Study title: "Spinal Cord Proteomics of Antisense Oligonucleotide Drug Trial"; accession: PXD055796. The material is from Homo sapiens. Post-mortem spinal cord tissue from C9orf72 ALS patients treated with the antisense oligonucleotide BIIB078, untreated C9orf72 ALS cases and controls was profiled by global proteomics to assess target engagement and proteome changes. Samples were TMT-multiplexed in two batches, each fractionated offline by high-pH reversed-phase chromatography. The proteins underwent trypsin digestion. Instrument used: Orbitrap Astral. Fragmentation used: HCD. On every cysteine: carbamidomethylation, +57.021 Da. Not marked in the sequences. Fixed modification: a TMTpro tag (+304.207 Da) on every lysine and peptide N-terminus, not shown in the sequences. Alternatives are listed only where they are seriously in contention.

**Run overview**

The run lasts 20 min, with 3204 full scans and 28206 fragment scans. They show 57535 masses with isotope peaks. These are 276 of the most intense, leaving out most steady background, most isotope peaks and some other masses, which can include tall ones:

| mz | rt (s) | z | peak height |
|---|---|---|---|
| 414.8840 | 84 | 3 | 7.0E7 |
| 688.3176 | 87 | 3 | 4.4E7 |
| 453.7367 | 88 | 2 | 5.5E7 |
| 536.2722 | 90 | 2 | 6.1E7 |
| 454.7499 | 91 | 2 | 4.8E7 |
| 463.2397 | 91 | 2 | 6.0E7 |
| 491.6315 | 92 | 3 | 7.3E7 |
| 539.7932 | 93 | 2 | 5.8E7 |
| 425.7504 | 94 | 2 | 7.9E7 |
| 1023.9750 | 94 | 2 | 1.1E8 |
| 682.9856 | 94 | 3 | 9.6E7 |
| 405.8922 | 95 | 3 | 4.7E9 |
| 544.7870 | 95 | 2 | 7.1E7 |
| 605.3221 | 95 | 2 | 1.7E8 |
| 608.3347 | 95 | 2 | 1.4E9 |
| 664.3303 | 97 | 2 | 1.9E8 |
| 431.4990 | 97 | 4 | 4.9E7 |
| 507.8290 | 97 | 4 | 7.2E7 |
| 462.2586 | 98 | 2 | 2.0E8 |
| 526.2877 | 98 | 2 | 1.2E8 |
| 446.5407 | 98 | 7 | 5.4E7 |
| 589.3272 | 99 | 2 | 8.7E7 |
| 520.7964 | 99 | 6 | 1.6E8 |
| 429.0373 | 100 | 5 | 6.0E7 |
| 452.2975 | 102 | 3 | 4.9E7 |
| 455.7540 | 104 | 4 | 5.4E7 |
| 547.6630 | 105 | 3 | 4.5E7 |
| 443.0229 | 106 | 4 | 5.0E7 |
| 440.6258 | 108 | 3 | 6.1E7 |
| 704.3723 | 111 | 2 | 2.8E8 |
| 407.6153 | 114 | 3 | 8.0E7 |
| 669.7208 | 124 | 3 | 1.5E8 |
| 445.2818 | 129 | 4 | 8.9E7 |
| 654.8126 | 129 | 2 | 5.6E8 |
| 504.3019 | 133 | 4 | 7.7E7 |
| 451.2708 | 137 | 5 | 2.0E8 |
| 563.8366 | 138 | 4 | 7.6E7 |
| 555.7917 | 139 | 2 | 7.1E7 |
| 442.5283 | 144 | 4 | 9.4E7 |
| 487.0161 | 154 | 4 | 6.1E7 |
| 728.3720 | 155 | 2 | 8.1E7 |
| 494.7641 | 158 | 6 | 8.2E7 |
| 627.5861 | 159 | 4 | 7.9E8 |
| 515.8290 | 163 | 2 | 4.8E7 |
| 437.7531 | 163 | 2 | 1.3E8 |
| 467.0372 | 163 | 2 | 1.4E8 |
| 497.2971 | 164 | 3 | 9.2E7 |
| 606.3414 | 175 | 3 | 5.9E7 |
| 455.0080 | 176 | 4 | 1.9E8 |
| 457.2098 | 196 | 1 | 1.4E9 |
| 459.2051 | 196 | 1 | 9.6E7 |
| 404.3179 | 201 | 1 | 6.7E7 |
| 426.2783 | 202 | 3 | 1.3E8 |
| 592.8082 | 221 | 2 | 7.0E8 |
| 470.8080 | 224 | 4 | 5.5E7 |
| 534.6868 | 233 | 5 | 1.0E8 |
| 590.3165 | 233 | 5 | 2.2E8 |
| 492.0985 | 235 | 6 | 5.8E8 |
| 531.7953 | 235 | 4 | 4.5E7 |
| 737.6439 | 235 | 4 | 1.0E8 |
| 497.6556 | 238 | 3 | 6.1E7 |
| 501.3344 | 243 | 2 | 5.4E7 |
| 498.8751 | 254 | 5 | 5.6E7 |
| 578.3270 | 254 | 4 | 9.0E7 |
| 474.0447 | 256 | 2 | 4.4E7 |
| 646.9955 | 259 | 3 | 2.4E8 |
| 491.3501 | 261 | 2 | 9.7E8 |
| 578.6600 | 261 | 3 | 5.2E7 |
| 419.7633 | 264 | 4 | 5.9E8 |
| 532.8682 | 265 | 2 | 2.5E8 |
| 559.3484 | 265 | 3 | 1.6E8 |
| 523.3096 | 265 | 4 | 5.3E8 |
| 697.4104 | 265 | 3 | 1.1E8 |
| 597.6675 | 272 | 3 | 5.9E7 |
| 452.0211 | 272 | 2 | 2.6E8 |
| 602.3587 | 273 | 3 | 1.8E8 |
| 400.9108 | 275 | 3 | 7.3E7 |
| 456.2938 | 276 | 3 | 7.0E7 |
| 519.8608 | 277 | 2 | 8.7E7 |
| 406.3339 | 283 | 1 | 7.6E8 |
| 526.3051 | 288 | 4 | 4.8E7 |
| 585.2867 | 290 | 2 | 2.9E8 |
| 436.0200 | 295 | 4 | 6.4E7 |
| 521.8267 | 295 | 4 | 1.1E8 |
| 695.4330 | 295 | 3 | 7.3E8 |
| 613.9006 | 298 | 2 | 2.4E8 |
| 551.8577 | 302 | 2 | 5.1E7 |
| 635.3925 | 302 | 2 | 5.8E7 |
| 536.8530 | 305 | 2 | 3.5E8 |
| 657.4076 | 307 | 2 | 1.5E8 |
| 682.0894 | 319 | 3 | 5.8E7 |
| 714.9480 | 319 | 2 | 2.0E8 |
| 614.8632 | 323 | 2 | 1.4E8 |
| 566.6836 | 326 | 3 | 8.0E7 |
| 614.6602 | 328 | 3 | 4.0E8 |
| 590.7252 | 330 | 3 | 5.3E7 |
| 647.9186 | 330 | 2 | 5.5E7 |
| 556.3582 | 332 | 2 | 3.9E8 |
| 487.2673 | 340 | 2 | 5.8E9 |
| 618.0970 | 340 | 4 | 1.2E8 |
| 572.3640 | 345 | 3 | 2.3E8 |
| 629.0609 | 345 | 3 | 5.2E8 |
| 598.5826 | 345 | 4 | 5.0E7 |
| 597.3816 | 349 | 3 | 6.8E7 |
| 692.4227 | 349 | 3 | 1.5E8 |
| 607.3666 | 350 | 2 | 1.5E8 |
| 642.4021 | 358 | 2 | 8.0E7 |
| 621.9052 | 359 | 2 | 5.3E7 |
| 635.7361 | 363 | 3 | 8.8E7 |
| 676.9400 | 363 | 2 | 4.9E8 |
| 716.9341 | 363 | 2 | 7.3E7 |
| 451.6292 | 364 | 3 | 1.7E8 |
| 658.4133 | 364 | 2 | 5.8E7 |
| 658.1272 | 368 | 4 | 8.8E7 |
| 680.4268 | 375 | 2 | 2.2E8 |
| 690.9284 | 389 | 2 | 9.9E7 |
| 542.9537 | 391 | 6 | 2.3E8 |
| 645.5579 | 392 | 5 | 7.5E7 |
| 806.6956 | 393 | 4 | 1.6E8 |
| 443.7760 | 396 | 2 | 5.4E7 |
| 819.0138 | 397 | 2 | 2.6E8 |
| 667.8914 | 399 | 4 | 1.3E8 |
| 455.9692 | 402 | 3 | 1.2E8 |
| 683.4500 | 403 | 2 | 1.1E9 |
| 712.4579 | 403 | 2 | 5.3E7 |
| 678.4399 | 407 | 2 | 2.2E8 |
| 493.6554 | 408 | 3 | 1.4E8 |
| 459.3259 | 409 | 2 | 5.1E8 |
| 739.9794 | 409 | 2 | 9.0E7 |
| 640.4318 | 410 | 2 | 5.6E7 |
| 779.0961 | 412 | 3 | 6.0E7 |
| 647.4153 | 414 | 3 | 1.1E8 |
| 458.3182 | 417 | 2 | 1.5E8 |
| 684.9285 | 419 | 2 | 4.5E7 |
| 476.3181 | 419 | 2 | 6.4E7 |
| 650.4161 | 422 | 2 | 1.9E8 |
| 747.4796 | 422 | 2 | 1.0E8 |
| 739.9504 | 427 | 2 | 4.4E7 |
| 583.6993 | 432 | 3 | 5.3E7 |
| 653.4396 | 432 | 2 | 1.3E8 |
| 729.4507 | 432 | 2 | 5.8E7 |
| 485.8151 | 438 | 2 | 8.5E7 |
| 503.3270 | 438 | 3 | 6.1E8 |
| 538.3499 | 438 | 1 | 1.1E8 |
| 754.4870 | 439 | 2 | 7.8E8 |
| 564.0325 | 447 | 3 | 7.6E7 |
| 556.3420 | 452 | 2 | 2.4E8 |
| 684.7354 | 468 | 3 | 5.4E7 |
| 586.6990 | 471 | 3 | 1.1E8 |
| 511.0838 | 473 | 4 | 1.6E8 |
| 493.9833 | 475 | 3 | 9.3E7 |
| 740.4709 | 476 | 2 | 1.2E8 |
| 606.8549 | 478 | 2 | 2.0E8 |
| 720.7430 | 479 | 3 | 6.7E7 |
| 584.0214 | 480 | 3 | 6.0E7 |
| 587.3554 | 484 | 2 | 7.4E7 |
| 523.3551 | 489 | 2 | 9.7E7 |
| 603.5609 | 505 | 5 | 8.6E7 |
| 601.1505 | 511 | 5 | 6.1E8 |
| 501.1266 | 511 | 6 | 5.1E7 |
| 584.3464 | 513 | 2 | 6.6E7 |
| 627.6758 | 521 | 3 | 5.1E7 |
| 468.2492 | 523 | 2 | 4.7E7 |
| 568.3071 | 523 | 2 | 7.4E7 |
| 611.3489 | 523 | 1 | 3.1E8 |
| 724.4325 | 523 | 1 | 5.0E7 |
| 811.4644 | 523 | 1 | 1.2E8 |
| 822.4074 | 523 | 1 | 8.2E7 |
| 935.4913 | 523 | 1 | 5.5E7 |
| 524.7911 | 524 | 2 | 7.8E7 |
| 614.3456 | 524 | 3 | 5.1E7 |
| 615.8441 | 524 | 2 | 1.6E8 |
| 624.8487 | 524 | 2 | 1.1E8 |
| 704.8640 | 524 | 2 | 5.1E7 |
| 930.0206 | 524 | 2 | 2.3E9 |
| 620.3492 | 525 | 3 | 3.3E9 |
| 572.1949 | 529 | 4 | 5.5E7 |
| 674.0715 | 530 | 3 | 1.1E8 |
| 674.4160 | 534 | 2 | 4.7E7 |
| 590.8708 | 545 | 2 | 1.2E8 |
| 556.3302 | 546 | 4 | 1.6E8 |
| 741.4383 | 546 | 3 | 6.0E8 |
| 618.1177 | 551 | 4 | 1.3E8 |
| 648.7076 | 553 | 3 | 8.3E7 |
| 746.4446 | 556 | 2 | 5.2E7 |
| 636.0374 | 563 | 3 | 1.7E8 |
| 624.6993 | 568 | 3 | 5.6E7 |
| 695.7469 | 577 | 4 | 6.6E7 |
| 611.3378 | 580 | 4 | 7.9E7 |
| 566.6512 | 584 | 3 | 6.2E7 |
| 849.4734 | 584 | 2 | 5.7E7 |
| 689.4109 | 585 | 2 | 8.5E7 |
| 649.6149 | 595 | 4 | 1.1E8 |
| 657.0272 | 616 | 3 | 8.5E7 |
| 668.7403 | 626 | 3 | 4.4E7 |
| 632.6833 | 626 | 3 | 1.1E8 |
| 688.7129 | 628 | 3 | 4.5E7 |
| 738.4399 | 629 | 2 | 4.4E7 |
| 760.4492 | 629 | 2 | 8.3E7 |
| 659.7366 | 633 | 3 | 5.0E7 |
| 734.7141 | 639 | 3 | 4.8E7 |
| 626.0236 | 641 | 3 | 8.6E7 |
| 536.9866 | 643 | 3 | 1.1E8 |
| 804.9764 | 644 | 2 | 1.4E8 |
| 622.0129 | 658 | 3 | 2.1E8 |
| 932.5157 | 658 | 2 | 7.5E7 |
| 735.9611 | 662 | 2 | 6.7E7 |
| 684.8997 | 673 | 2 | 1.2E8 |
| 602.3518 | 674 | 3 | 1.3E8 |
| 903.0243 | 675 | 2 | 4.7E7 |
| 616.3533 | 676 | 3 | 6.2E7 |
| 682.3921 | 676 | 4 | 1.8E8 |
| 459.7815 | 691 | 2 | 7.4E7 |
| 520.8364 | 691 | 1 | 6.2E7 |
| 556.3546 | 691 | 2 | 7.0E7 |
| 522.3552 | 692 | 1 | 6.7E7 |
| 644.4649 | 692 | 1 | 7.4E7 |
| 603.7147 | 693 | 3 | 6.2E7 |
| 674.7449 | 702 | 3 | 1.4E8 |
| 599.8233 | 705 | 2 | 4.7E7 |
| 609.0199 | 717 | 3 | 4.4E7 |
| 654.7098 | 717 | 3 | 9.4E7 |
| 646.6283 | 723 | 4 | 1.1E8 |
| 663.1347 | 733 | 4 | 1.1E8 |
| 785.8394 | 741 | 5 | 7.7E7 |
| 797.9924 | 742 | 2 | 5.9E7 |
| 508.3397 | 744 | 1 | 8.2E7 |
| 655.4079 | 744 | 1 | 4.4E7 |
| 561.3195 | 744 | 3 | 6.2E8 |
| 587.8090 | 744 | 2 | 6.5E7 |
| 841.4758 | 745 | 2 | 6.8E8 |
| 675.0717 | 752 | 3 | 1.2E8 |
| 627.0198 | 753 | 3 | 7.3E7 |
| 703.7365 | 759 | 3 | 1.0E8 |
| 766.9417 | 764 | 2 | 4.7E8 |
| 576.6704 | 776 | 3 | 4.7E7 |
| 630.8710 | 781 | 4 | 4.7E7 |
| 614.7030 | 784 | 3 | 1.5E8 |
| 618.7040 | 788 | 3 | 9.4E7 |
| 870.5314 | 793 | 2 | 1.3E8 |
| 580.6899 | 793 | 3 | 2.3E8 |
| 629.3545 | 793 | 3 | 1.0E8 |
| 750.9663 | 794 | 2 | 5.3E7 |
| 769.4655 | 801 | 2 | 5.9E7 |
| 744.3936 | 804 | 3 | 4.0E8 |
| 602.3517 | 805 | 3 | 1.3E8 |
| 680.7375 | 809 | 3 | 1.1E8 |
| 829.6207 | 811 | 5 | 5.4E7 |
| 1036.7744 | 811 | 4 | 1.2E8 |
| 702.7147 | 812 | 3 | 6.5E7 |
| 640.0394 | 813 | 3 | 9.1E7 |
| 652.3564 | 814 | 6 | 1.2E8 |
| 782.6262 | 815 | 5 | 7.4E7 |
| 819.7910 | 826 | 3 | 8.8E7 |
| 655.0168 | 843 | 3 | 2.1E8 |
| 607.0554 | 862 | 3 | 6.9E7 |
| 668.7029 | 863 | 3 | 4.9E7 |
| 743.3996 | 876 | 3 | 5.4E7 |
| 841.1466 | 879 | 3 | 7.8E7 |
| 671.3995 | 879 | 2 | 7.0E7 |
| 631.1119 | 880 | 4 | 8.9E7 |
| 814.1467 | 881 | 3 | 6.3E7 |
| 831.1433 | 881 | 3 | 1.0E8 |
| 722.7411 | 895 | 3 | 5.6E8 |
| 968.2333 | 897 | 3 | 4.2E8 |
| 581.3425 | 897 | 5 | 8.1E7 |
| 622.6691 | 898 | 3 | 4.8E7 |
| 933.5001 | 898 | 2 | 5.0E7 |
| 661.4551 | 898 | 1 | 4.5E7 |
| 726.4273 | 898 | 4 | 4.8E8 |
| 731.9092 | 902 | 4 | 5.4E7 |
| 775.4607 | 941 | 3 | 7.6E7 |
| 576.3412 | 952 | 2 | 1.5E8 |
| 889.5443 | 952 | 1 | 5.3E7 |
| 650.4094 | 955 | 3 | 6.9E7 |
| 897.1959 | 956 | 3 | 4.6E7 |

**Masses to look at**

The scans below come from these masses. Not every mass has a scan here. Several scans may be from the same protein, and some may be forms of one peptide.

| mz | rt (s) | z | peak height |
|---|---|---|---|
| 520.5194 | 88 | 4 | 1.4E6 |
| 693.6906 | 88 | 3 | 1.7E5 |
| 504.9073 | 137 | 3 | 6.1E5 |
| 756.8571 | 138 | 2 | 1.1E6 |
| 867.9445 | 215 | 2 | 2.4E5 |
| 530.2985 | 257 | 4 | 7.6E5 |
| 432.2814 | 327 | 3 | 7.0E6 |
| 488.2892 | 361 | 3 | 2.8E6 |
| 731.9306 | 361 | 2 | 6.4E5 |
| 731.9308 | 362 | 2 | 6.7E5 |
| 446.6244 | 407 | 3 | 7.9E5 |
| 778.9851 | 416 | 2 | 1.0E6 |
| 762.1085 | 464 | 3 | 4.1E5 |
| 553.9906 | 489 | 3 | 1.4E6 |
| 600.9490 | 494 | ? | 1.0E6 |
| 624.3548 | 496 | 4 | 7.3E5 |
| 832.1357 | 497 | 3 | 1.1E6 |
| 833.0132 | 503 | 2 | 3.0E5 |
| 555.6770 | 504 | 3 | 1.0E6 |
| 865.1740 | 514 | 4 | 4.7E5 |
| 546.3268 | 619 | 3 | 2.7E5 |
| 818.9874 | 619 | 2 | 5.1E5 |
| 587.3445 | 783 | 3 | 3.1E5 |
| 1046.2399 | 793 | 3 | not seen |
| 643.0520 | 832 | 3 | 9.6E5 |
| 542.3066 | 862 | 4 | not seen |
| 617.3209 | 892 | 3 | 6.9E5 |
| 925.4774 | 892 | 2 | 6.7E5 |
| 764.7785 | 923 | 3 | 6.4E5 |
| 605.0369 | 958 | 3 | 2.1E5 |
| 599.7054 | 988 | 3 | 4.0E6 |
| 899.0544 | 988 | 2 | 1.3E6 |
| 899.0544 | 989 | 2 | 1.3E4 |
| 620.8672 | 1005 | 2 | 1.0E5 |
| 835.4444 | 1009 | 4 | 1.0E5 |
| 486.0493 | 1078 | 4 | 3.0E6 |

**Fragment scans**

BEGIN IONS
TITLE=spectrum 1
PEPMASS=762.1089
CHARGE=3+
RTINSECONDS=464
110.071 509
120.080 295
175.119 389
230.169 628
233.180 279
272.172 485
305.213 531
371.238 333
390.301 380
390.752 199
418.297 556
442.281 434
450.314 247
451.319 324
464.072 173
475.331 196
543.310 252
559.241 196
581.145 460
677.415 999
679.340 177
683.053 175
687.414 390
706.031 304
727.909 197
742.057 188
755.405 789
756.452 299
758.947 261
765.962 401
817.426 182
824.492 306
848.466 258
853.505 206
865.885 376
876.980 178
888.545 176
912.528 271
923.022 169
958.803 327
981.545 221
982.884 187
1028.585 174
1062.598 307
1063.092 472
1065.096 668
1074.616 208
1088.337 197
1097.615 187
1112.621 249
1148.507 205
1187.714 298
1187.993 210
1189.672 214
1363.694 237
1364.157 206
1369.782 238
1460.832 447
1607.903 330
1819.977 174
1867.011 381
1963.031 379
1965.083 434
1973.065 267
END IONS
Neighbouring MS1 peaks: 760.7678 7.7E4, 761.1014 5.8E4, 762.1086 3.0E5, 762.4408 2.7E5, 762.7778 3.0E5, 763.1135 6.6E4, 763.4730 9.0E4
Assignments: 175.119: y1, 272.172: y2, 371.238: y3, 442.281: y4, 755.405: y7, 1187.714: y8, 687.414: y10^2, 1460.832: y11, 1607.903: y12, 1867.011: y15, 418.297: b1, 677.415: b4, 824.492: b5, 1097.615: b8, 756.452: b9-H2O^2, 390.301: a1, 120.080: immonium F, 305.213: whole tag
Candidate: ITSAFSSVKPSEAVPR
Estimated probability: 99%
From: Junctional cadherin 5-associated protein (JCAD, Q9P266)

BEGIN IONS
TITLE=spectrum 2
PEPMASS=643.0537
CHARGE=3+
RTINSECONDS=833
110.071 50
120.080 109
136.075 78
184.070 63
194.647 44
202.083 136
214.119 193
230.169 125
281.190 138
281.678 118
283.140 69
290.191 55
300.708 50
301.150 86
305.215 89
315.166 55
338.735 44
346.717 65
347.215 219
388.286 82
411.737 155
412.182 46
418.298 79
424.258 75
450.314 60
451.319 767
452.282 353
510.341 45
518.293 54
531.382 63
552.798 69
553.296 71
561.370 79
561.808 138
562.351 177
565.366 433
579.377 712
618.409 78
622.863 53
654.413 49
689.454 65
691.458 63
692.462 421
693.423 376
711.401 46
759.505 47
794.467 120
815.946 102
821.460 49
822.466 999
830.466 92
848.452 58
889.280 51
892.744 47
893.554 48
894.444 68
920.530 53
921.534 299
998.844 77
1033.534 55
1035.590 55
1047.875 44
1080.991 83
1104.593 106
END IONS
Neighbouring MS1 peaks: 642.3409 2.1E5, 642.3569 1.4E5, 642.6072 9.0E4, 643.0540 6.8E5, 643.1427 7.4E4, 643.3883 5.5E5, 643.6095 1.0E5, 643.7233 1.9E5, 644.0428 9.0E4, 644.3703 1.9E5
Assignments: 451.319: y1, 579.377: y2, 290.191: y2^2, 692.462: y3, 452.282: b1, 565.366: b2, 693.423: b3, 822.466: b4, 921.534: b5, 561.370: y2-H2O, 562.351: y2-NH3, 281.678: y2-NH3^2, 1104.593: b7-H2O, 794.467: a4, 184.070: internal NS-H2O, 202.083: internal NS, 214.119: internal VN, 283.140: internal VNS-H2O, 301.150: internal VNS, 315.166: internal NSL, 120.080: immonium F, 305.215: whole tag
Candidate: FLQEVNSLIQK
Estimated probability: 99%
From: Probable E3 ubiquitin-protein ligase HECTD4 (HECTD4, Q9Y4D8)

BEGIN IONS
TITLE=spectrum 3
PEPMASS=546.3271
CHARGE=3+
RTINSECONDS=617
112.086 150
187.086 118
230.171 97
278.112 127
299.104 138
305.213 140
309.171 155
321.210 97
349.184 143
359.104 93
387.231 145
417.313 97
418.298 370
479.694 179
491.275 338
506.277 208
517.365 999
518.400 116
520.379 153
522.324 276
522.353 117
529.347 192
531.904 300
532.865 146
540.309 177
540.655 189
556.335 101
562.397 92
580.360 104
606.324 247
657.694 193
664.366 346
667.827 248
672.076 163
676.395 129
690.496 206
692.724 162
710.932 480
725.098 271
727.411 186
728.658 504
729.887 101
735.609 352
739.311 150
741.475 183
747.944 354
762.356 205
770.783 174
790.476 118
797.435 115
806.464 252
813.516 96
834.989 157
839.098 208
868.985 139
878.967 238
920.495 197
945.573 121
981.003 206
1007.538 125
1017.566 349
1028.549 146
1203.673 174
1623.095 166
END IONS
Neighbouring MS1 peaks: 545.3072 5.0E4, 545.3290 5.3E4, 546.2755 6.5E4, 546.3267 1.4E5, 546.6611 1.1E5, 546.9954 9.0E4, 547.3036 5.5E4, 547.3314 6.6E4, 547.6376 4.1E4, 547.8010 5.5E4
Assignments: 529.347: y4, 806.464: y6, 920.495: y7, 1007.538: y8, 418.298: b1, 517.365: b2, 945.573: b6, 813.516: b5-H2O, 540.655: precursor-NH3^3, 112.086: immonium R-NH3, 305.213: whole tag
Candidate: IVLSNNYLQIR
Estimated probability: 99%
From: Neural cell adhesion molecule 1 (NCAM1, P13591)

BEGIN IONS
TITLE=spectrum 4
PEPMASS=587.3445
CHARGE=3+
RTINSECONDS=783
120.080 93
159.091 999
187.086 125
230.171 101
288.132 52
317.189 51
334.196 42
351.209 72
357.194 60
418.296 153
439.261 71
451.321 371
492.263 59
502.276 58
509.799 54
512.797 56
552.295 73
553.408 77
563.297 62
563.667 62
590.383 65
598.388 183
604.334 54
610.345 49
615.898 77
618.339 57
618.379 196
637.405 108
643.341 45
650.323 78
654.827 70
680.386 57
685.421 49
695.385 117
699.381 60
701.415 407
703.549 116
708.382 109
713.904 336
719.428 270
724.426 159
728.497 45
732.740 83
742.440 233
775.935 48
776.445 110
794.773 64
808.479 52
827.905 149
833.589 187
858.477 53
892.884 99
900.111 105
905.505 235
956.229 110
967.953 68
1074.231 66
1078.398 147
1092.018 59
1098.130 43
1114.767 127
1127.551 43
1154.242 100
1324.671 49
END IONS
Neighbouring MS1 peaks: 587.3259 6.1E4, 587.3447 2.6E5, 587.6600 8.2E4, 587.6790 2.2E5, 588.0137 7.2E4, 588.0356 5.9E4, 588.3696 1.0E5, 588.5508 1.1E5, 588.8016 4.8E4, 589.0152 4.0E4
Assignments: 451.321: y1, 598.388: y2, 685.421: y3, 742.440: y4, 418.296: b1, 618.379: b3, 719.428: b4, 905.505: b5, 724.426: y4-H2O, 512.797: y6-NH3^2, 701.415: b4-H2O, 590.383: a3, 357.194: internal WLG, 120.080: immonium F, 159.091: immonium W
Candidate: IAETWLGSFK
Estimated probability: 99%
From: Polypeptide N-acetylgalactosaminyltransferase 15 (GALNT15, Q8N3T1)

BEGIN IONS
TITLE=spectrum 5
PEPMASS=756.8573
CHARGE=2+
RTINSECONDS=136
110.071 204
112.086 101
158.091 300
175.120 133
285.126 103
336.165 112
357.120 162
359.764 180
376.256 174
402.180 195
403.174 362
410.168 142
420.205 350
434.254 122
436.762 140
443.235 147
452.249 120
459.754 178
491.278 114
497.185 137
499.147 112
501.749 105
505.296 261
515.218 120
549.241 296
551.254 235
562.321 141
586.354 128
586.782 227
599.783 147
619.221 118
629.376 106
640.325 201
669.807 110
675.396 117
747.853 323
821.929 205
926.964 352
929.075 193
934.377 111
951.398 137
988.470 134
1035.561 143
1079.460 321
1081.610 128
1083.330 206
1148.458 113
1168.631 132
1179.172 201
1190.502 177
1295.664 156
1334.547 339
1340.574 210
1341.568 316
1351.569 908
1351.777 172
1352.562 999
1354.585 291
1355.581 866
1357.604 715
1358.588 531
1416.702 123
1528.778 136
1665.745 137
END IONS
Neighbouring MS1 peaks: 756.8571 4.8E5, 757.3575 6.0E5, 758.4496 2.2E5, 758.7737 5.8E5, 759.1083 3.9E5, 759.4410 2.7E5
Assignments: 175.120: y1, 420.205: y3, 549.241: y4, 951.398: y7, 1079.460: y9, 434.254: b1, 491.278: b2, 562.321: b3, 675.396: b4, 158.091: y1-NH3, 403.174: y3-NH3, 934.377: y7-NH3, 747.853: precursor-H2O^2, 112.086: immonium R-NH3
Candidate: EGALCEENMR
Estimated probability: 99%
From: Elongation factor 2 (EEF2, P13639)

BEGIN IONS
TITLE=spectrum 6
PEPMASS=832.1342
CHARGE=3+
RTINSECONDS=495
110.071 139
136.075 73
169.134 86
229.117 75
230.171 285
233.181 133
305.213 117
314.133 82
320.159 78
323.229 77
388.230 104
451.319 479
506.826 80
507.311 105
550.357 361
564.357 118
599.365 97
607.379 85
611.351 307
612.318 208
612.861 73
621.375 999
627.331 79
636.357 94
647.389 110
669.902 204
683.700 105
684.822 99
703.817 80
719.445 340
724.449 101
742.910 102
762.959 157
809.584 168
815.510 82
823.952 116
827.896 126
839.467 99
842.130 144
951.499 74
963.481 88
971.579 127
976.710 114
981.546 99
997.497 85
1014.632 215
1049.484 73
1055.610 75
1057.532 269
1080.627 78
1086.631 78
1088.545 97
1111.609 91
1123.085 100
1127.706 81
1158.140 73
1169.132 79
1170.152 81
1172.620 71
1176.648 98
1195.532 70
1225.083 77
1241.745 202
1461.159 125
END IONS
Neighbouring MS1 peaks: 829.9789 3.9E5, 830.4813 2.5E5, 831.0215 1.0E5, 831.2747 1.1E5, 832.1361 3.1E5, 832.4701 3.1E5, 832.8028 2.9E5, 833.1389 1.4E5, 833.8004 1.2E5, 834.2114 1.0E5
Assignments: 451.319: y1, 611.351: y2, 724.449: y3, 839.467: y4, 1057.532: y6, 627.331: y8^2, 1014.632: b3, 1127.706: b4, 564.357: b4^2, 1241.745: b5, 621.375: b5^2, 669.902: b6^2, 719.445: b7^2, 762.959: b8^2, 612.861: b5-NH3^2, 229.117: internal DI, 136.075: immonium Y, 305.213: whole tag
Candidate: KYNINPVSMDICK
Estimated probability: 99%
From: Alpha-aminoadipic semialdehyde synthase, mitochondrial (AASS, Q9UDR5)

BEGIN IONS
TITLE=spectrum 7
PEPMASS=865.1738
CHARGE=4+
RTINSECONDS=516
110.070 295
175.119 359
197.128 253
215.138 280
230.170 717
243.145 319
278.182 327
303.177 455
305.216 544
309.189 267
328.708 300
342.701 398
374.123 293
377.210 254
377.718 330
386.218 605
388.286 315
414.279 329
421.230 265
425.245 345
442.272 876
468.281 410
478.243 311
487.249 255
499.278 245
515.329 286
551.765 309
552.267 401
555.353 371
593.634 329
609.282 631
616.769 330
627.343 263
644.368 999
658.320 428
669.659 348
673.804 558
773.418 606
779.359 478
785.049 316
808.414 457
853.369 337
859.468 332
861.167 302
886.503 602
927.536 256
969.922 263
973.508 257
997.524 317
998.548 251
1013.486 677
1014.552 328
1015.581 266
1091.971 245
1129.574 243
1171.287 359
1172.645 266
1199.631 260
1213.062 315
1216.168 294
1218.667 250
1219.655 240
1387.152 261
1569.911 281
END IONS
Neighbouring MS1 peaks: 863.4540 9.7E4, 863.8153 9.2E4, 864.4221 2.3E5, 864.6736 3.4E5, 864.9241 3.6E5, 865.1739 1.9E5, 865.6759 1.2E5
Assignments: 175.119: y1, 303.177: y2, 515.329: y4, 644.368: y5, 773.418: y6, 886.503: y7, 1014.552: y8, 1172.645: y10, 785.049: y17^3, 442.272: b1, 555.353: b2, 278.182: b2^2, 342.701: b3^2, 386.218: b4^2, 973.508: b6, 487.249: b6^2, 551.765: b7^2, 609.282: b8^2, 673.804: b9^2, 593.634: b10^3, 627.343: y5-NH3, 997.524: y8-NH3, 499.278: y8-NH3^2, 377.210: b4-H2O^2, 478.243: b6-H2O^2, 414.279: a1, 808.414: internal DEKM, 110.070: immonium H, 305.216: whole tag, 552.267: b7^2 13C
Candidate: HLESSDEDEKMDEESAQIEEVLQR picked at isotope +3
Estimated probability: 99%
From: Utrophin (UTRN, P46939)

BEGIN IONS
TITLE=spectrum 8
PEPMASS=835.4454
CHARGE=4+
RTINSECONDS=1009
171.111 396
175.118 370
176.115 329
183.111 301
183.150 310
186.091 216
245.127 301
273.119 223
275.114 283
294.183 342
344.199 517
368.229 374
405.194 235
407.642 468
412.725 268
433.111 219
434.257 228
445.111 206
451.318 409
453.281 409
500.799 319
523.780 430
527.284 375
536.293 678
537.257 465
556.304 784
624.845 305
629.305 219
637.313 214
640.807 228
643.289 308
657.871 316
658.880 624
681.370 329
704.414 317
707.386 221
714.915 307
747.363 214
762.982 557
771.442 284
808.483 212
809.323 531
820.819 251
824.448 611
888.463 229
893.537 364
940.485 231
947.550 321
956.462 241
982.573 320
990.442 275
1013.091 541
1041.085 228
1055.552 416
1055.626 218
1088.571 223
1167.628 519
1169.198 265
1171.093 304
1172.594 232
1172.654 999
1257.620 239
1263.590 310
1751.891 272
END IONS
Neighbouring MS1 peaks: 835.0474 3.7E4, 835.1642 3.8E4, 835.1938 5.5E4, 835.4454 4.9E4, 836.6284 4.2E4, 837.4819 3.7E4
Assignments: 175.118: y1, 747.363: y6, 990.442: y8, 1257.620: y11, 629.305: y11^2, 824.448: b5, 1167.628: b8
Candidate: TAEFAPFVVFIAAPTITPGLNEDESLQR picked at isotope +1
Estimated probability: 60%
Close rivals: another sequence or form (40%)
From: Peripheral plasma membrane protein CASK (CASK, O14936), if the peptide is right

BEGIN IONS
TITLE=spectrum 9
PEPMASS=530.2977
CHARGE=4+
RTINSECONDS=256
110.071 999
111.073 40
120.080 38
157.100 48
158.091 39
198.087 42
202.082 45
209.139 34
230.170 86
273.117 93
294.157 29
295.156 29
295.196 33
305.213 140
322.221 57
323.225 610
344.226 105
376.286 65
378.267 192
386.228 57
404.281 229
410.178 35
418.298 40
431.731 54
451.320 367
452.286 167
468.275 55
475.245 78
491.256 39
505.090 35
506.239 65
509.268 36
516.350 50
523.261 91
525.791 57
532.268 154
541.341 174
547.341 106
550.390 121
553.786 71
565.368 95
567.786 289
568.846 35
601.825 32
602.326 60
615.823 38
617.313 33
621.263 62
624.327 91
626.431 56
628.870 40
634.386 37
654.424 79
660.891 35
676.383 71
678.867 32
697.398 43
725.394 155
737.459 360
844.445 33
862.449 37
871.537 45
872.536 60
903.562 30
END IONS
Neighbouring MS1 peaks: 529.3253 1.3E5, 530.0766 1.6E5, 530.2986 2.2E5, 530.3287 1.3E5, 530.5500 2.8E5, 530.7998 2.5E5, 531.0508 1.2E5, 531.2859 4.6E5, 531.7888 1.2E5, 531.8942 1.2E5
Assignments: 451.320: y1, 550.390: y2, 344.226: y3^2, 871.537: y5, 628.870: y9^2, 697.398: y10^2, 452.286: b1, 565.368: b2, 725.394: b3, 862.449: b4, 431.731: b4^2, 475.245: b5^2, 532.268: b6^2, 567.786: b7^2, 624.327: b8^2, 844.445: b4-H2O, 523.261: b6-H2O^2, 615.823: b8-NH3^2, 525.791: precursor-H2O^4, 202.082: internal SN, 273.117: internal SNA, 410.178: internal HSNA, 110.071: immonium H, 120.080: immonium F, 305.213: whole tag, 111.073: immonium H 13C
Candidate: FLCHSNALPSHVK
Estimated probability: 99%
From: NEDD4-like E3 ubiquitin-protein ligase WWP2 (WWP2, O00308)

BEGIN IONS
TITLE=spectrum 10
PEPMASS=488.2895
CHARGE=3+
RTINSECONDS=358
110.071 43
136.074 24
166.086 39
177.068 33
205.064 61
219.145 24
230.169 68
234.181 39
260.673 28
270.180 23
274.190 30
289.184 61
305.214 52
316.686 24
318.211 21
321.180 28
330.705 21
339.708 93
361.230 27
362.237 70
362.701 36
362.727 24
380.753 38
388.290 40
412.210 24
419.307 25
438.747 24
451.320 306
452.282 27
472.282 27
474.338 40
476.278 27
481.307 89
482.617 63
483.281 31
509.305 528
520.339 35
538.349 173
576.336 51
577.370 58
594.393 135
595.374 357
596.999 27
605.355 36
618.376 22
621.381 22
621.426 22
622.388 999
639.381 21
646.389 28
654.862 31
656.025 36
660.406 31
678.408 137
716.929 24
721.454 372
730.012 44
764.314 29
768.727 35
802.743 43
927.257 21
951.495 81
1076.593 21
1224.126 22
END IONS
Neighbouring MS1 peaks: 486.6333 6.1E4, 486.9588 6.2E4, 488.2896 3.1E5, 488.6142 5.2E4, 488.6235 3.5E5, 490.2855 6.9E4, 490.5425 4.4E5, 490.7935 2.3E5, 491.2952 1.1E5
Assignments: 451.320: y1, 538.349: y2, 595.374: y3, 362.237: b1, 509.305: b2, 622.388: b3, 721.454: b4, 520.339: y2-H2O, 260.673: y2-H2O^2, 577.370: y3-H2O, 289.184: y3-H2O^2, 678.408: y4-CH4SO, 362.701: y4-H2O^2, 481.307: a2, 594.393: a3, 482.617: precursor-NH3^3, 177.068: internal M[+15.9949]G-CO, 205.064: internal M[+15.9949]G, 305.214: whole tag
Candidate: GFLVM[+15.9949]GSK
Estimated probability: 99%
From: Band 4.1-like protein 1 (EPB41L1, Q9H4G0)

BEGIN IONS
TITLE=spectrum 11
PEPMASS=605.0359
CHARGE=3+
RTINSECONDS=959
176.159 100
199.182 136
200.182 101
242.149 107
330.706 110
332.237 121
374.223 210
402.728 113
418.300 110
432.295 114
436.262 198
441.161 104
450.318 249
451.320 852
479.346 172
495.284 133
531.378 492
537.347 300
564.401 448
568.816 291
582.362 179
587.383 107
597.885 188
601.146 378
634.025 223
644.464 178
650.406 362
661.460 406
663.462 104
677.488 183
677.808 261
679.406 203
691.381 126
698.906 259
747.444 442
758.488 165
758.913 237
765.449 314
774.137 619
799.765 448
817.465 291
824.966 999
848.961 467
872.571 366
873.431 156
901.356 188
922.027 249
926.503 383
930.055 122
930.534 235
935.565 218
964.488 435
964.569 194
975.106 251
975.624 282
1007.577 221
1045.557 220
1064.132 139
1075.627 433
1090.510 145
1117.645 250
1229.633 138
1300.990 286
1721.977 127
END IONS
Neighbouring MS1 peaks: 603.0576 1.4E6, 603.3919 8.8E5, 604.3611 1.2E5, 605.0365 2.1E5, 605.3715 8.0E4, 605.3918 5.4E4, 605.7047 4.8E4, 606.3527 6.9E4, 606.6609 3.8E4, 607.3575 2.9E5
Assignments: 451.320: y1, 564.401: y2, 677.488: y3, 935.565: y5, 418.300: b1, 531.378: b2, 765.449: b4, 1007.577: b6, 747.444: b4-H2O
Candidate: LLM[+15.9949]SLEELIK
Estimated probability: 99%
From: Utrophin (UTRN, P46939)

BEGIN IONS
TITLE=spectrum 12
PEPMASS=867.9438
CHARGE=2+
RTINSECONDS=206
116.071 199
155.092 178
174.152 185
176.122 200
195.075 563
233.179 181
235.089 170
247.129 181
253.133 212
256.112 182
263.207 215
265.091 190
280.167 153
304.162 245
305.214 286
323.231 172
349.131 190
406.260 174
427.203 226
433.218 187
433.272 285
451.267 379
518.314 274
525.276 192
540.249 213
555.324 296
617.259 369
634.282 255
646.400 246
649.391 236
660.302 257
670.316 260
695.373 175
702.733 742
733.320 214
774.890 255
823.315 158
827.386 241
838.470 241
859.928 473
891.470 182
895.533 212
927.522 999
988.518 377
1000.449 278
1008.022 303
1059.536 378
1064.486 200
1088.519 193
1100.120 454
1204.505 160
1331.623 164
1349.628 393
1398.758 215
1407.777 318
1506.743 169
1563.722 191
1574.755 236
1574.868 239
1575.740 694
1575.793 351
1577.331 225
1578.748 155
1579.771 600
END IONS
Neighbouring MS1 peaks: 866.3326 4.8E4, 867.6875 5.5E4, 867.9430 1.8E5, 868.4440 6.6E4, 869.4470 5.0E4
Assignments: 304.162: y2, 634.282: y5, 406.260: b1, 891.470: b5, 988.518: b6, 617.259: y5-NH3, 827.386: y7-NH3, 305.214: whole tag
Candidate: TELNEPLSNEER
Estimated probability: 45%
Close rivals: another sequence or form (55%)
From: 14-3-3 protein gamma (YWHAG, P61981), if the peptide is right

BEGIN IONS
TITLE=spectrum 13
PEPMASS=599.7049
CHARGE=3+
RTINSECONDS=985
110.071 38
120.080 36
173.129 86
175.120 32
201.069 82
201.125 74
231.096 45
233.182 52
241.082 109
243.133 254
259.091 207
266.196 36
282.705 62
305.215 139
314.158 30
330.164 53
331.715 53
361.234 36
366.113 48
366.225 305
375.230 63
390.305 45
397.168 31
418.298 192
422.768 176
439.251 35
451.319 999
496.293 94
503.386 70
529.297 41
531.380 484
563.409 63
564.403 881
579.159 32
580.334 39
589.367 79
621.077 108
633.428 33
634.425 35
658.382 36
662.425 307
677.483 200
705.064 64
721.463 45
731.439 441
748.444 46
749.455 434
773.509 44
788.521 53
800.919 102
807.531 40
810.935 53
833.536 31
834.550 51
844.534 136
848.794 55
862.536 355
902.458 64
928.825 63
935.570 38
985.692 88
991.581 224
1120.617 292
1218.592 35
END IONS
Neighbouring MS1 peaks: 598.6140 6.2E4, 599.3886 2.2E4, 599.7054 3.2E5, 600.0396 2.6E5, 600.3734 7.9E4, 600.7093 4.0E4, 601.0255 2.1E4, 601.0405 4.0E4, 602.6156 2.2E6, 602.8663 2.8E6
Relative to scan 11, the neutral mass is about 15.99 Da lighter. Recurring here: scan 11's b1, b2, y1, y2, y3 and y5. Moved by the same mass: scan 11's b4 to 749.455, b6 to 991.581.
Assignments: 451.319: y1, 564.403: y2, 282.705: y2^2, 677.483: y3, 935.570: y5, 418.298: b1, 531.380: b2, 662.425: b3, 749.455: b4, 862.536: b5, 991.581: b6, 1120.617: b7, 788.521: y4-H2O, 731.439: b4-H2O, 844.534: b5-H2O, 390.305: a1, 503.386: a2, 634.425: a3, 721.463: a4, 173.129: internal SL-CO, 201.125: internal SL, 231.096: internal EE-CO, 241.082: internal EE-H2O, 243.133: internal LE, 259.091: internal EE, 330.164: internal SLE, 305.215: whole tag
Candidate: LLMSLEELIK
Estimated probability: 99%
From: Utrophin (UTRN, P46939)

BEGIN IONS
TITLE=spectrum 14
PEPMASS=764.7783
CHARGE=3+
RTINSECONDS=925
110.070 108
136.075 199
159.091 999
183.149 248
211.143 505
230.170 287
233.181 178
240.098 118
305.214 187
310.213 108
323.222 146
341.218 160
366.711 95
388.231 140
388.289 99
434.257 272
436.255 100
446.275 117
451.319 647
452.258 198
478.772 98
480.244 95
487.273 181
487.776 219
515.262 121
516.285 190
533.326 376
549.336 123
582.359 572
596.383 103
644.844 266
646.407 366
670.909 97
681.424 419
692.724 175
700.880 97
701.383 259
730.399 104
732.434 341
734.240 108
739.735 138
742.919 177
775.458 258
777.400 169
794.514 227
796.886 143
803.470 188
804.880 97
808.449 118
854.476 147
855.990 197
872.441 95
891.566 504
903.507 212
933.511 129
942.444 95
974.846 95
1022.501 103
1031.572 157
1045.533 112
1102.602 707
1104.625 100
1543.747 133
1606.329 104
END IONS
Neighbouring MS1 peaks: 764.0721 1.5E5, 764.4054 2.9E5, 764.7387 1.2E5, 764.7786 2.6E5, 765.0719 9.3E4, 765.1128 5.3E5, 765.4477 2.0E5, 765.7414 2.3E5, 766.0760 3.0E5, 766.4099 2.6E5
Assignments: 451.319: y1, 582.359: y2, 681.424: y3, 341.218: y3^2, 794.514: y4, 891.566: y5, 434.257: b1, 533.326: b2, 646.407: b3, 775.458: b4, 903.507: b5, 1031.572: b7, 1102.602: b8, 183.149: internal IP-CO, 211.143: internal IP, 310.213: internal PLV, 159.091: immonium W, 305.214: whole tag
Candidate: EVLEQAGAWIPLVMK
Estimated probability: 99%
From: Secreted frizzled-related protein 2 (SFRP2, Q96HF1)

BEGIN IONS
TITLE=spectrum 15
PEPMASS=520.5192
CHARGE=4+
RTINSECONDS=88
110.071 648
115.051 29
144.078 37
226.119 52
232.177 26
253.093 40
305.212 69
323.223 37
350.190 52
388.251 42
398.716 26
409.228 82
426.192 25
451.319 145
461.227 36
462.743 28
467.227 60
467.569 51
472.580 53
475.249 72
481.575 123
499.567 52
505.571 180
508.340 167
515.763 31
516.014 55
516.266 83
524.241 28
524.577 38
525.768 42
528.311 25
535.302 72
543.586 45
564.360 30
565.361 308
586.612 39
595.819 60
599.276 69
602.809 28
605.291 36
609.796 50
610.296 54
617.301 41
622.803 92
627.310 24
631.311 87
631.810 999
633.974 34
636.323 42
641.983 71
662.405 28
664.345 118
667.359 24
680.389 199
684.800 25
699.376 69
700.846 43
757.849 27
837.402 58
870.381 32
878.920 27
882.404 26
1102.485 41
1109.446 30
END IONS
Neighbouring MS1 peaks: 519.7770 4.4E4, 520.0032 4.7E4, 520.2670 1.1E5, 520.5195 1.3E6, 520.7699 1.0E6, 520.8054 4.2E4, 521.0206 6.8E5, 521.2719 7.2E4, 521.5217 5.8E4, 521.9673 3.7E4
Assignments: 451.319: y1, 508.340: y2, 565.361: y3, 680.389: y4, 409.228: y5^2, 472.580: y10^3, 837.402: y12^2, 535.302: b2, 664.345: b3, 475.249: b5^2, 525.768: b6^2, 631.810: b8^2, 467.227: b9^3, 757.849: b10^2, 505.571: b10^3, 524.577: b11^3, 543.586: b12^3, 622.803: b8-H2O^2, 516.014: precursor-H2O^4, 516.266: precursor-NH3^4, 115.051: internal GG, 253.093: internal N[+0.9840]H, 110.071: immonium H, 305.212: whole tag
Candidate: TEEERTPN[+0.9840]HDGGK
Estimated probability: 98%
From: Neural cell adhesion molecule 1 (NCAM1, P13591)

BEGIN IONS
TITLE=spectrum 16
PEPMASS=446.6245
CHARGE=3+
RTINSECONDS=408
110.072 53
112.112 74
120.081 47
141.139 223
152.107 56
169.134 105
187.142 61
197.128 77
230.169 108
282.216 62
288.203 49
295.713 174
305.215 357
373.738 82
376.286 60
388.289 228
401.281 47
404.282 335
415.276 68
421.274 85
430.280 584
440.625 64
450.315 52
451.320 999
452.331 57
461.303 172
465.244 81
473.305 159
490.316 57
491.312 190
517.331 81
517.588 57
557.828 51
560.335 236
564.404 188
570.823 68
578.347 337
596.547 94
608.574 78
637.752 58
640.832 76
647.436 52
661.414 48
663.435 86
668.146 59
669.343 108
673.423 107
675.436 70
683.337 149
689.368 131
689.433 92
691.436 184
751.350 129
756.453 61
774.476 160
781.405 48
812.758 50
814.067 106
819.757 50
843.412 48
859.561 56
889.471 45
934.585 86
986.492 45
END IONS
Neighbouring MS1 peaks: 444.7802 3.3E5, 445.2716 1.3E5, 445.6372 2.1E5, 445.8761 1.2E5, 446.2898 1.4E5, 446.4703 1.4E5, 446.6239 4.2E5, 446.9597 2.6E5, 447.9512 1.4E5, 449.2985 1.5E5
Assignments: 451.320: y1, 564.404: y2, 647.436: y3, 934.585: y6, 404.282: b1, 491.312: b2, 578.347: b3, 691.436: b4, 774.476: b5, 415.276: y5-H2O^2, 473.305: b2-H2O, 560.335: b3-H2O, 673.423: b4-H2O, 756.453: b5-H2O, 376.286: a1, 663.435: a4, 440.625: precursor-H2O^3, 169.134: internal LT[-18.0106]-CO, 197.128: internal LT[-18.0106], 305.215: whole tag
Candidate: VSSLT[-18.0106]LK
Estimated probability: 90%
From: Neural cell adhesion molecule 1 (NCAM1, P13591)

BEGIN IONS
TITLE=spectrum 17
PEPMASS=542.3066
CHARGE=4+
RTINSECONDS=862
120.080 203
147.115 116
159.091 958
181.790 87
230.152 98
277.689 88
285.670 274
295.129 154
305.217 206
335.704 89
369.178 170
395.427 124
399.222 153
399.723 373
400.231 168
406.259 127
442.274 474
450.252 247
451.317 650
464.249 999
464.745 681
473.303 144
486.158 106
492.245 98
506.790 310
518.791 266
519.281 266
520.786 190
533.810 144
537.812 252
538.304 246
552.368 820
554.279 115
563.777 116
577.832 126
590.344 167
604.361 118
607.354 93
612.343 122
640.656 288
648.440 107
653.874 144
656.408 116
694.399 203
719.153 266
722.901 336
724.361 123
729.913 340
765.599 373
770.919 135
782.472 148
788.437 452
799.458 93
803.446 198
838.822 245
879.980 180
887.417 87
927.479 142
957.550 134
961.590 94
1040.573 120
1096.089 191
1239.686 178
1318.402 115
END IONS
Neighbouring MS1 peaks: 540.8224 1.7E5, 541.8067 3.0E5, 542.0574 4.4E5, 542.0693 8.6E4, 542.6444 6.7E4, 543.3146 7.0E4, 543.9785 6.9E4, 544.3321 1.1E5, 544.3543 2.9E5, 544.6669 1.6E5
Assignments: 451.317: y1, 552.368: y2, 442.274: b1, 285.670: b2^2, 399.723: b4^2, 927.479: b5, 464.249: b5^2, 1040.573: b6, 520.786: b6^2, 159.091: immonium W, 305.217: whole tag
Candidate: HQLDEIICWLTK picked at isotope +2
Estimated probability: 99%
From: Utrophin (UTRN, P46939)

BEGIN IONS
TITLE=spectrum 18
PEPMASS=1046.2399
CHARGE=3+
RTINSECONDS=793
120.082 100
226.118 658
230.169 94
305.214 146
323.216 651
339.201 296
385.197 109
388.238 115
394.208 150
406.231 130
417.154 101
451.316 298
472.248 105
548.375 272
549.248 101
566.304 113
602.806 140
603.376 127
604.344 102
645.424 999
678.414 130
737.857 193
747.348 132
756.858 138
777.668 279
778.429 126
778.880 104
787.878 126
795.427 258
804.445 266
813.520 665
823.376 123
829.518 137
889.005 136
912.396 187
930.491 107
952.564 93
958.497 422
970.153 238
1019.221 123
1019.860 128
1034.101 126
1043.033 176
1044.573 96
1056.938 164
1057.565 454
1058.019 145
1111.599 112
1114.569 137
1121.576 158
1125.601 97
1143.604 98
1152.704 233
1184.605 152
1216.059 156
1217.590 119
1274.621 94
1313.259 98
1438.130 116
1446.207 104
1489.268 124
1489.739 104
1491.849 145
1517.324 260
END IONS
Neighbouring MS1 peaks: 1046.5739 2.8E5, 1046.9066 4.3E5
Assignments: 451.316: y1, 548.375: y2, 645.424: y3, 323.216: y3^2, 813.520: y5, 795.427: b4, 958.497: b5, 1057.565: b6, 1217.590: b7, 339.201: internal QIP, 417.154: internal CQQ, 604.344: internal PQLPAP, 120.082: immonium F, 305.214: whole tag
Candidate: QFSQYVCQQTGLQIPQLPAPPK
Estimated probability: 90%
From: MICOS complex subunit MIC13 (MICOS13, Q5XKP0)

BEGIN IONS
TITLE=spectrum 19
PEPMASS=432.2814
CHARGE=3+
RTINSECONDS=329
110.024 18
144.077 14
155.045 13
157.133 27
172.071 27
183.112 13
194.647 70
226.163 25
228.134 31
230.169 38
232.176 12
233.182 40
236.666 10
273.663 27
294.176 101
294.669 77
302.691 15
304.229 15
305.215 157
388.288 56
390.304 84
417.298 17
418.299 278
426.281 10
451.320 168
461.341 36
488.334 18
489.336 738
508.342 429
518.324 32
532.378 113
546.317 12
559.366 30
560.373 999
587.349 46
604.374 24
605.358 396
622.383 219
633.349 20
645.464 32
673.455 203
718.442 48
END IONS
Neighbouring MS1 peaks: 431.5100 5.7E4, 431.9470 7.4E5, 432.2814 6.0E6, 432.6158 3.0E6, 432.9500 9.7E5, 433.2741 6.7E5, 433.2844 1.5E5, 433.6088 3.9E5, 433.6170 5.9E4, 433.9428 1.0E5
Assignments: 451.320: y1, 226.163: y1^2, 508.342: y2, 622.383: y3, 418.299: b1, 489.336: b2, 560.373: b3, 673.455: b4, 604.374: y3-H2O, 605.358: y3-NH3, 718.442: y4-NH3, 390.304: a1, 461.341: a2, 532.378: a3, 645.464: a4, 426.281: precursor-H2O^3, 144.077: internal NG-CO, 172.071: internal NG, 228.134: internal LN, 305.215: whole tag
Candidate: LAALNGK
Estimated probability: 99%
From: Neural cell adhesion molecule 1 (NCAM1, P13591)

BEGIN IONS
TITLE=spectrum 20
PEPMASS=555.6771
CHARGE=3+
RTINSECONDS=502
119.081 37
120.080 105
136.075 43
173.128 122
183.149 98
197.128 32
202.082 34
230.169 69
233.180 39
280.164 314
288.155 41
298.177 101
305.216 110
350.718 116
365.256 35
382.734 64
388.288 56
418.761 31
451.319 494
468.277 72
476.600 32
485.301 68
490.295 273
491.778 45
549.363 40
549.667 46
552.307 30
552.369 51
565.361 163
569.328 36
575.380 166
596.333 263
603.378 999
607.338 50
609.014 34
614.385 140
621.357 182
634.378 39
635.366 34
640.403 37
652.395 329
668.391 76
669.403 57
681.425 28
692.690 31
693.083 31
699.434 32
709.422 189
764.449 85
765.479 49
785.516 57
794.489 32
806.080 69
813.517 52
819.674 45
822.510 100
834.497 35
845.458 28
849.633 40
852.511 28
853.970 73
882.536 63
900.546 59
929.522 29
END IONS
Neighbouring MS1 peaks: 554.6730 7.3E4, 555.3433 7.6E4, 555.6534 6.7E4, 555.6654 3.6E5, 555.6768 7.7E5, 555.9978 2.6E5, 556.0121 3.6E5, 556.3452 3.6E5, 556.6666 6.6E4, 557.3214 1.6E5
Assignments: 451.319: y1, 565.361: y2, 652.395: y3, 765.479: y4, 852.511: y5, 490.295: b3, 603.378: b4, 813.517: b6, 900.546: b7, 634.378: y3-H2O, 635.366: y3-NH3, 834.497: y5-H2O, 882.536: b7-H2O, 575.380: a4, 785.516: a6, 202.082: internal SN, 280.164: internal PLS-H2O, 288.155: internal SLS, 298.177: internal PLS, 305.216: whole tag
Candidate: GAGLPLSLSNK
Estimated probability: 99%
From: Junctional cadherin 5-associated protein (JCAD, Q9P266)

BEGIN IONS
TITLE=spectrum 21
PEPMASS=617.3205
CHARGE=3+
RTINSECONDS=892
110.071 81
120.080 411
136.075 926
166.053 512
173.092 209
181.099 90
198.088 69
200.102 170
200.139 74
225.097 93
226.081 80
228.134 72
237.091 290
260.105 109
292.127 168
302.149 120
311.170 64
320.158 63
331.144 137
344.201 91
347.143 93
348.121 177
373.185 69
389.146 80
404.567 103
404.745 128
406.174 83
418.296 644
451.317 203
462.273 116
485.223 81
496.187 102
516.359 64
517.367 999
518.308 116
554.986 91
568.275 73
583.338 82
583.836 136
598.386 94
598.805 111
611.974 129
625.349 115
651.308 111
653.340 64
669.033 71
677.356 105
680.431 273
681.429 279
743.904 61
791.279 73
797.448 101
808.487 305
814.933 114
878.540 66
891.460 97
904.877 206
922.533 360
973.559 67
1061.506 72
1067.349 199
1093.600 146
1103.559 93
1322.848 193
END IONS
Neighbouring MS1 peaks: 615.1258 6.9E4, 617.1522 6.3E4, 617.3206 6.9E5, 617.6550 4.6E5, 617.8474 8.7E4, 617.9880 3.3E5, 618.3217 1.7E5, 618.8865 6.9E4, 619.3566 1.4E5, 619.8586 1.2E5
Assignments: 166.053: y1, 237.091: y2, 496.187: y4, 418.296: b1, 517.367: b2, 680.431: b3, 808.487: b4, 922.533: b5, 173.092: y2-CH4SO, 348.121: y3-NH3, 200.102: internal QA, 200.139: internal NI-CO, 228.134: internal NI, 260.105: internal MQ, 292.127: internal YQ, 302.149: internal FTA-H2O, 320.158: internal FTA, 331.144: internal AMQ, 406.174: internal YQN, 120.080: immonium F, 136.075: immonium Y
Candidate: LVYQNIFTAMQAM[+15.9949]
Estimated probability: 99%
From: Guanine nucleotide-binding protein subunit alpha-11 (GNA11, P29992) (or a close relative)

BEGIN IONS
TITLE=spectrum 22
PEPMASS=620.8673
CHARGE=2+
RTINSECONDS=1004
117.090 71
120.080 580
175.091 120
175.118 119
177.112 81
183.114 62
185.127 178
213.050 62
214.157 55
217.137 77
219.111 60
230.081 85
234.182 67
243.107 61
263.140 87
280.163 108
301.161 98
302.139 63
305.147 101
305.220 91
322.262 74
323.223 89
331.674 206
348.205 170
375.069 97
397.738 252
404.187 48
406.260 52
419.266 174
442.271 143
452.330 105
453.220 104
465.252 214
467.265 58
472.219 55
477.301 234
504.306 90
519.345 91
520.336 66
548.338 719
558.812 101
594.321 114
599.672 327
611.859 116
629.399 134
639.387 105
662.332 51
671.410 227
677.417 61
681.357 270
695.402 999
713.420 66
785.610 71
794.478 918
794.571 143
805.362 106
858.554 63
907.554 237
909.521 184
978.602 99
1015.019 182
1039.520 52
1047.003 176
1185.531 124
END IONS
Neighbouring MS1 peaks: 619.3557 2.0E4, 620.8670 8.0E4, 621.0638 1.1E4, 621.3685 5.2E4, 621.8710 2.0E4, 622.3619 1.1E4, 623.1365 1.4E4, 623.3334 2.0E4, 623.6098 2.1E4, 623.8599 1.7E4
Assignments: 263.140: y2, 406.260: b1, 477.301: b2, 548.338: b3, 695.402: b4, 794.478: b5, 907.554: b6, 978.602: b7, 520.336: a3, 611.859: precursor-H2O^2, 185.127: internal LA, 219.111: internal AF, 120.080: immonium F
Candidate: TAAFVLAML
Estimated probability: 99%
From: ATP-dependent RNA helicase DDX19B (DDX19B, Q9UMR2) (or a close relative)

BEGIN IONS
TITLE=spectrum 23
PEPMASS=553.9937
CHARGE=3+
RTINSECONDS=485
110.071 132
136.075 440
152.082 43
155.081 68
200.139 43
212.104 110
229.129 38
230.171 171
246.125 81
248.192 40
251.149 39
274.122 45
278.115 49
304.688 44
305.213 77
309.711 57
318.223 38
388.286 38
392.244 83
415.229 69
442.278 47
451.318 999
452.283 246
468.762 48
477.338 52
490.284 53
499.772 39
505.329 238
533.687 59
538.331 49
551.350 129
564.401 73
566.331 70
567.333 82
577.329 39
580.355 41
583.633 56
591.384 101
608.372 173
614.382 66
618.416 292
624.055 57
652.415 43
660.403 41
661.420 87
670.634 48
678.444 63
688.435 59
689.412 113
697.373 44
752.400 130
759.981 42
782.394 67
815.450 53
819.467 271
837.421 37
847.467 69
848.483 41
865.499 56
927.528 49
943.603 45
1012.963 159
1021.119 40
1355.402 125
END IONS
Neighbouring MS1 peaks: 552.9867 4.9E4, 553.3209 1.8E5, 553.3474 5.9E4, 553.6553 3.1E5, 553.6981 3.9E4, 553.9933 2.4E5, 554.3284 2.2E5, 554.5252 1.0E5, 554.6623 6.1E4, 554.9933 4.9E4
Assignments: 451.318: y1, 564.401: y2, 678.444: y3, 452.283: b1, 551.350: b2, 608.372: b3, 819.467: b6, 661.420: y3-NH3, 212.104: internal GPG, 278.115: internal GGY, 136.075: immonium Y, 305.213: whole tag
Candidate: FVGPGGYNLK
Estimated probability: 99%
From: Polyribonucleotide nucleotidyltransferase 1, mitochondrial (PNPT1, Q8TCS8)

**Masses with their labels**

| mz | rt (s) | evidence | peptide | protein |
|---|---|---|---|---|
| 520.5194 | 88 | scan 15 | TEEERTPN[+0.9840]HDGGK | NCAM1 |
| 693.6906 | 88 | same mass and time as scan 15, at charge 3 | TEEERTPN[+0.9840]HDGGK | NCAM1 |
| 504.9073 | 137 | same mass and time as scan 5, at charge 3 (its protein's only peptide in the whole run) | EGALCEENMR | EEF2 (rests on one peptide) |
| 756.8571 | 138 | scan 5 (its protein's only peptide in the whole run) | EGALCEENMR | EEF2 (rests on one peptide) |
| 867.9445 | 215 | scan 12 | TELNEPLSNEER (only a guess) | YWHAG, if the peptide is right |
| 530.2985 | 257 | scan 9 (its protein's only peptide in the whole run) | FLCHSNALPSHVK | WWP2 (rests on one peptide) |
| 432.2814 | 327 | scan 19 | LAALNGK | NCAM1 |
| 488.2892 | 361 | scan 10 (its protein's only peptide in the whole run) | GFLVM[+15.9949]GSK | EPB41L1 (rests on one peptide) |
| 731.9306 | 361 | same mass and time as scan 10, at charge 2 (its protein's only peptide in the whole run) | GFLVM[+15.9949]GSK | EPB41L1 (rests on one peptide) |
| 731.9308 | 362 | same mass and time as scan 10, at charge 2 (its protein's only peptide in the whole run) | GFLVM[+15.9949]GSK | EPB41L1 (rests on one peptide) |
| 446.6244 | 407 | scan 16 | VSSLT[-18.0106]LK | NCAM1 |
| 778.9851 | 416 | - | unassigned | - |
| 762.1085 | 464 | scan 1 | ITSAFSSVKPSEAVPR | JCAD |
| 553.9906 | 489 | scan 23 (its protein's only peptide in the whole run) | FVGPGGYNLK | PNPT1 (rests on one peptide) |
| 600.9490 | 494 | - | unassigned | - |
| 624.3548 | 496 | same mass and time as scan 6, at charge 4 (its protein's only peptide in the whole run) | KYNINPVSMDICK | AASS (rests on one peptide) |
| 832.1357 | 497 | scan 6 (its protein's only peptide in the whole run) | KYNINPVSMDICK | AASS (rests on one peptide) |
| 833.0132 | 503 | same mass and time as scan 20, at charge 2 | GAGLPLSLSNK | JCAD |
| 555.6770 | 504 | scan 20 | GAGLPLSLSNK | JCAD |
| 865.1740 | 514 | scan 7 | HLESSDEDEKMDEESAQIEEVLQR picked at isotope +3 | UTRN |
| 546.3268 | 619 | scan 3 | IVLSNNYLQIR | NCAM1 |
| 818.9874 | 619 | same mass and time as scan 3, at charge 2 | IVLSNNYLQIR | NCAM1 |
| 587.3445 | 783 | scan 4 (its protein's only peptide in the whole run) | IAETWLGSFK | GALNT15 (rests on one peptide) |
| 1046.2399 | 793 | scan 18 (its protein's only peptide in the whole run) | QFSQYVCQQTGLQIPQLPAPPK | MICOS13 (rests on one peptide) |
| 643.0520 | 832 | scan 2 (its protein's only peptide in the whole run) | FLQEVNSLIQK | HECTD4 (rests on one peptide) |
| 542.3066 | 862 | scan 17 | HQLDEIICWLTK picked at isotope +2 | UTRN |
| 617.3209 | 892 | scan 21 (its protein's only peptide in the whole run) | LVYQNIFTAMQAM[+15.9949] | GNA11 (or a close relative) (rests on one peptide) |
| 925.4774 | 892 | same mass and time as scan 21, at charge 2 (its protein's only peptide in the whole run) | LVYQNIFTAMQAM[+15.9949] | GNA11 (or a close relative) (rests on one peptide) |
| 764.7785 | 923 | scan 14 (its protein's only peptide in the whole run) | EVLEQAGAWIPLVMK | SFRP2 (rests on one peptide) |
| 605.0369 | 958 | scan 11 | LLM[+15.9949]SLEELIK | UTRN |
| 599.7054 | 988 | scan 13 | LLMSLEELIK | UTRN |
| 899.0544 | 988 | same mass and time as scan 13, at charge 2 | LLMSLEELIK | UTRN |
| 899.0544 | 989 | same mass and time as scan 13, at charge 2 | LLMSLEELIK | UTRN |
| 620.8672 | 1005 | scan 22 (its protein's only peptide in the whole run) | TAAFVLAML | DDX19B (or a close relative) (rests on one peptide) |
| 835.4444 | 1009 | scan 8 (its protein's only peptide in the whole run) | TAEFAPFVVFIAAPTITPGLNEDESLQR picked at isotope +1 (uncertain) | CASK, if the peptide is right (rests on one peptide) |
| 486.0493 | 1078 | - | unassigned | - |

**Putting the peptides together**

- Scans 1 and 20: 2 peptides of Junctional cadherin 5-associated protein (JCAD, Q9P266). These scans cover residues 1005-1020 and 1029-1039 of its 1359 residues.
- Scans 3, 15, 16 and 19: 4 peptides of Neural cell adhesion molecule 1 (NCAM1, P13591). These scans cover residues 167-177, 377-383, 586-592 and 793-805 of its 858 residues.
- Scans 7, 11, 13 and 17: 3 peptides of Utrophin (UTRN, P46939). These scans cover residues 1792-1815, 2091-2102 and 2564-2573 of its 3433 residues.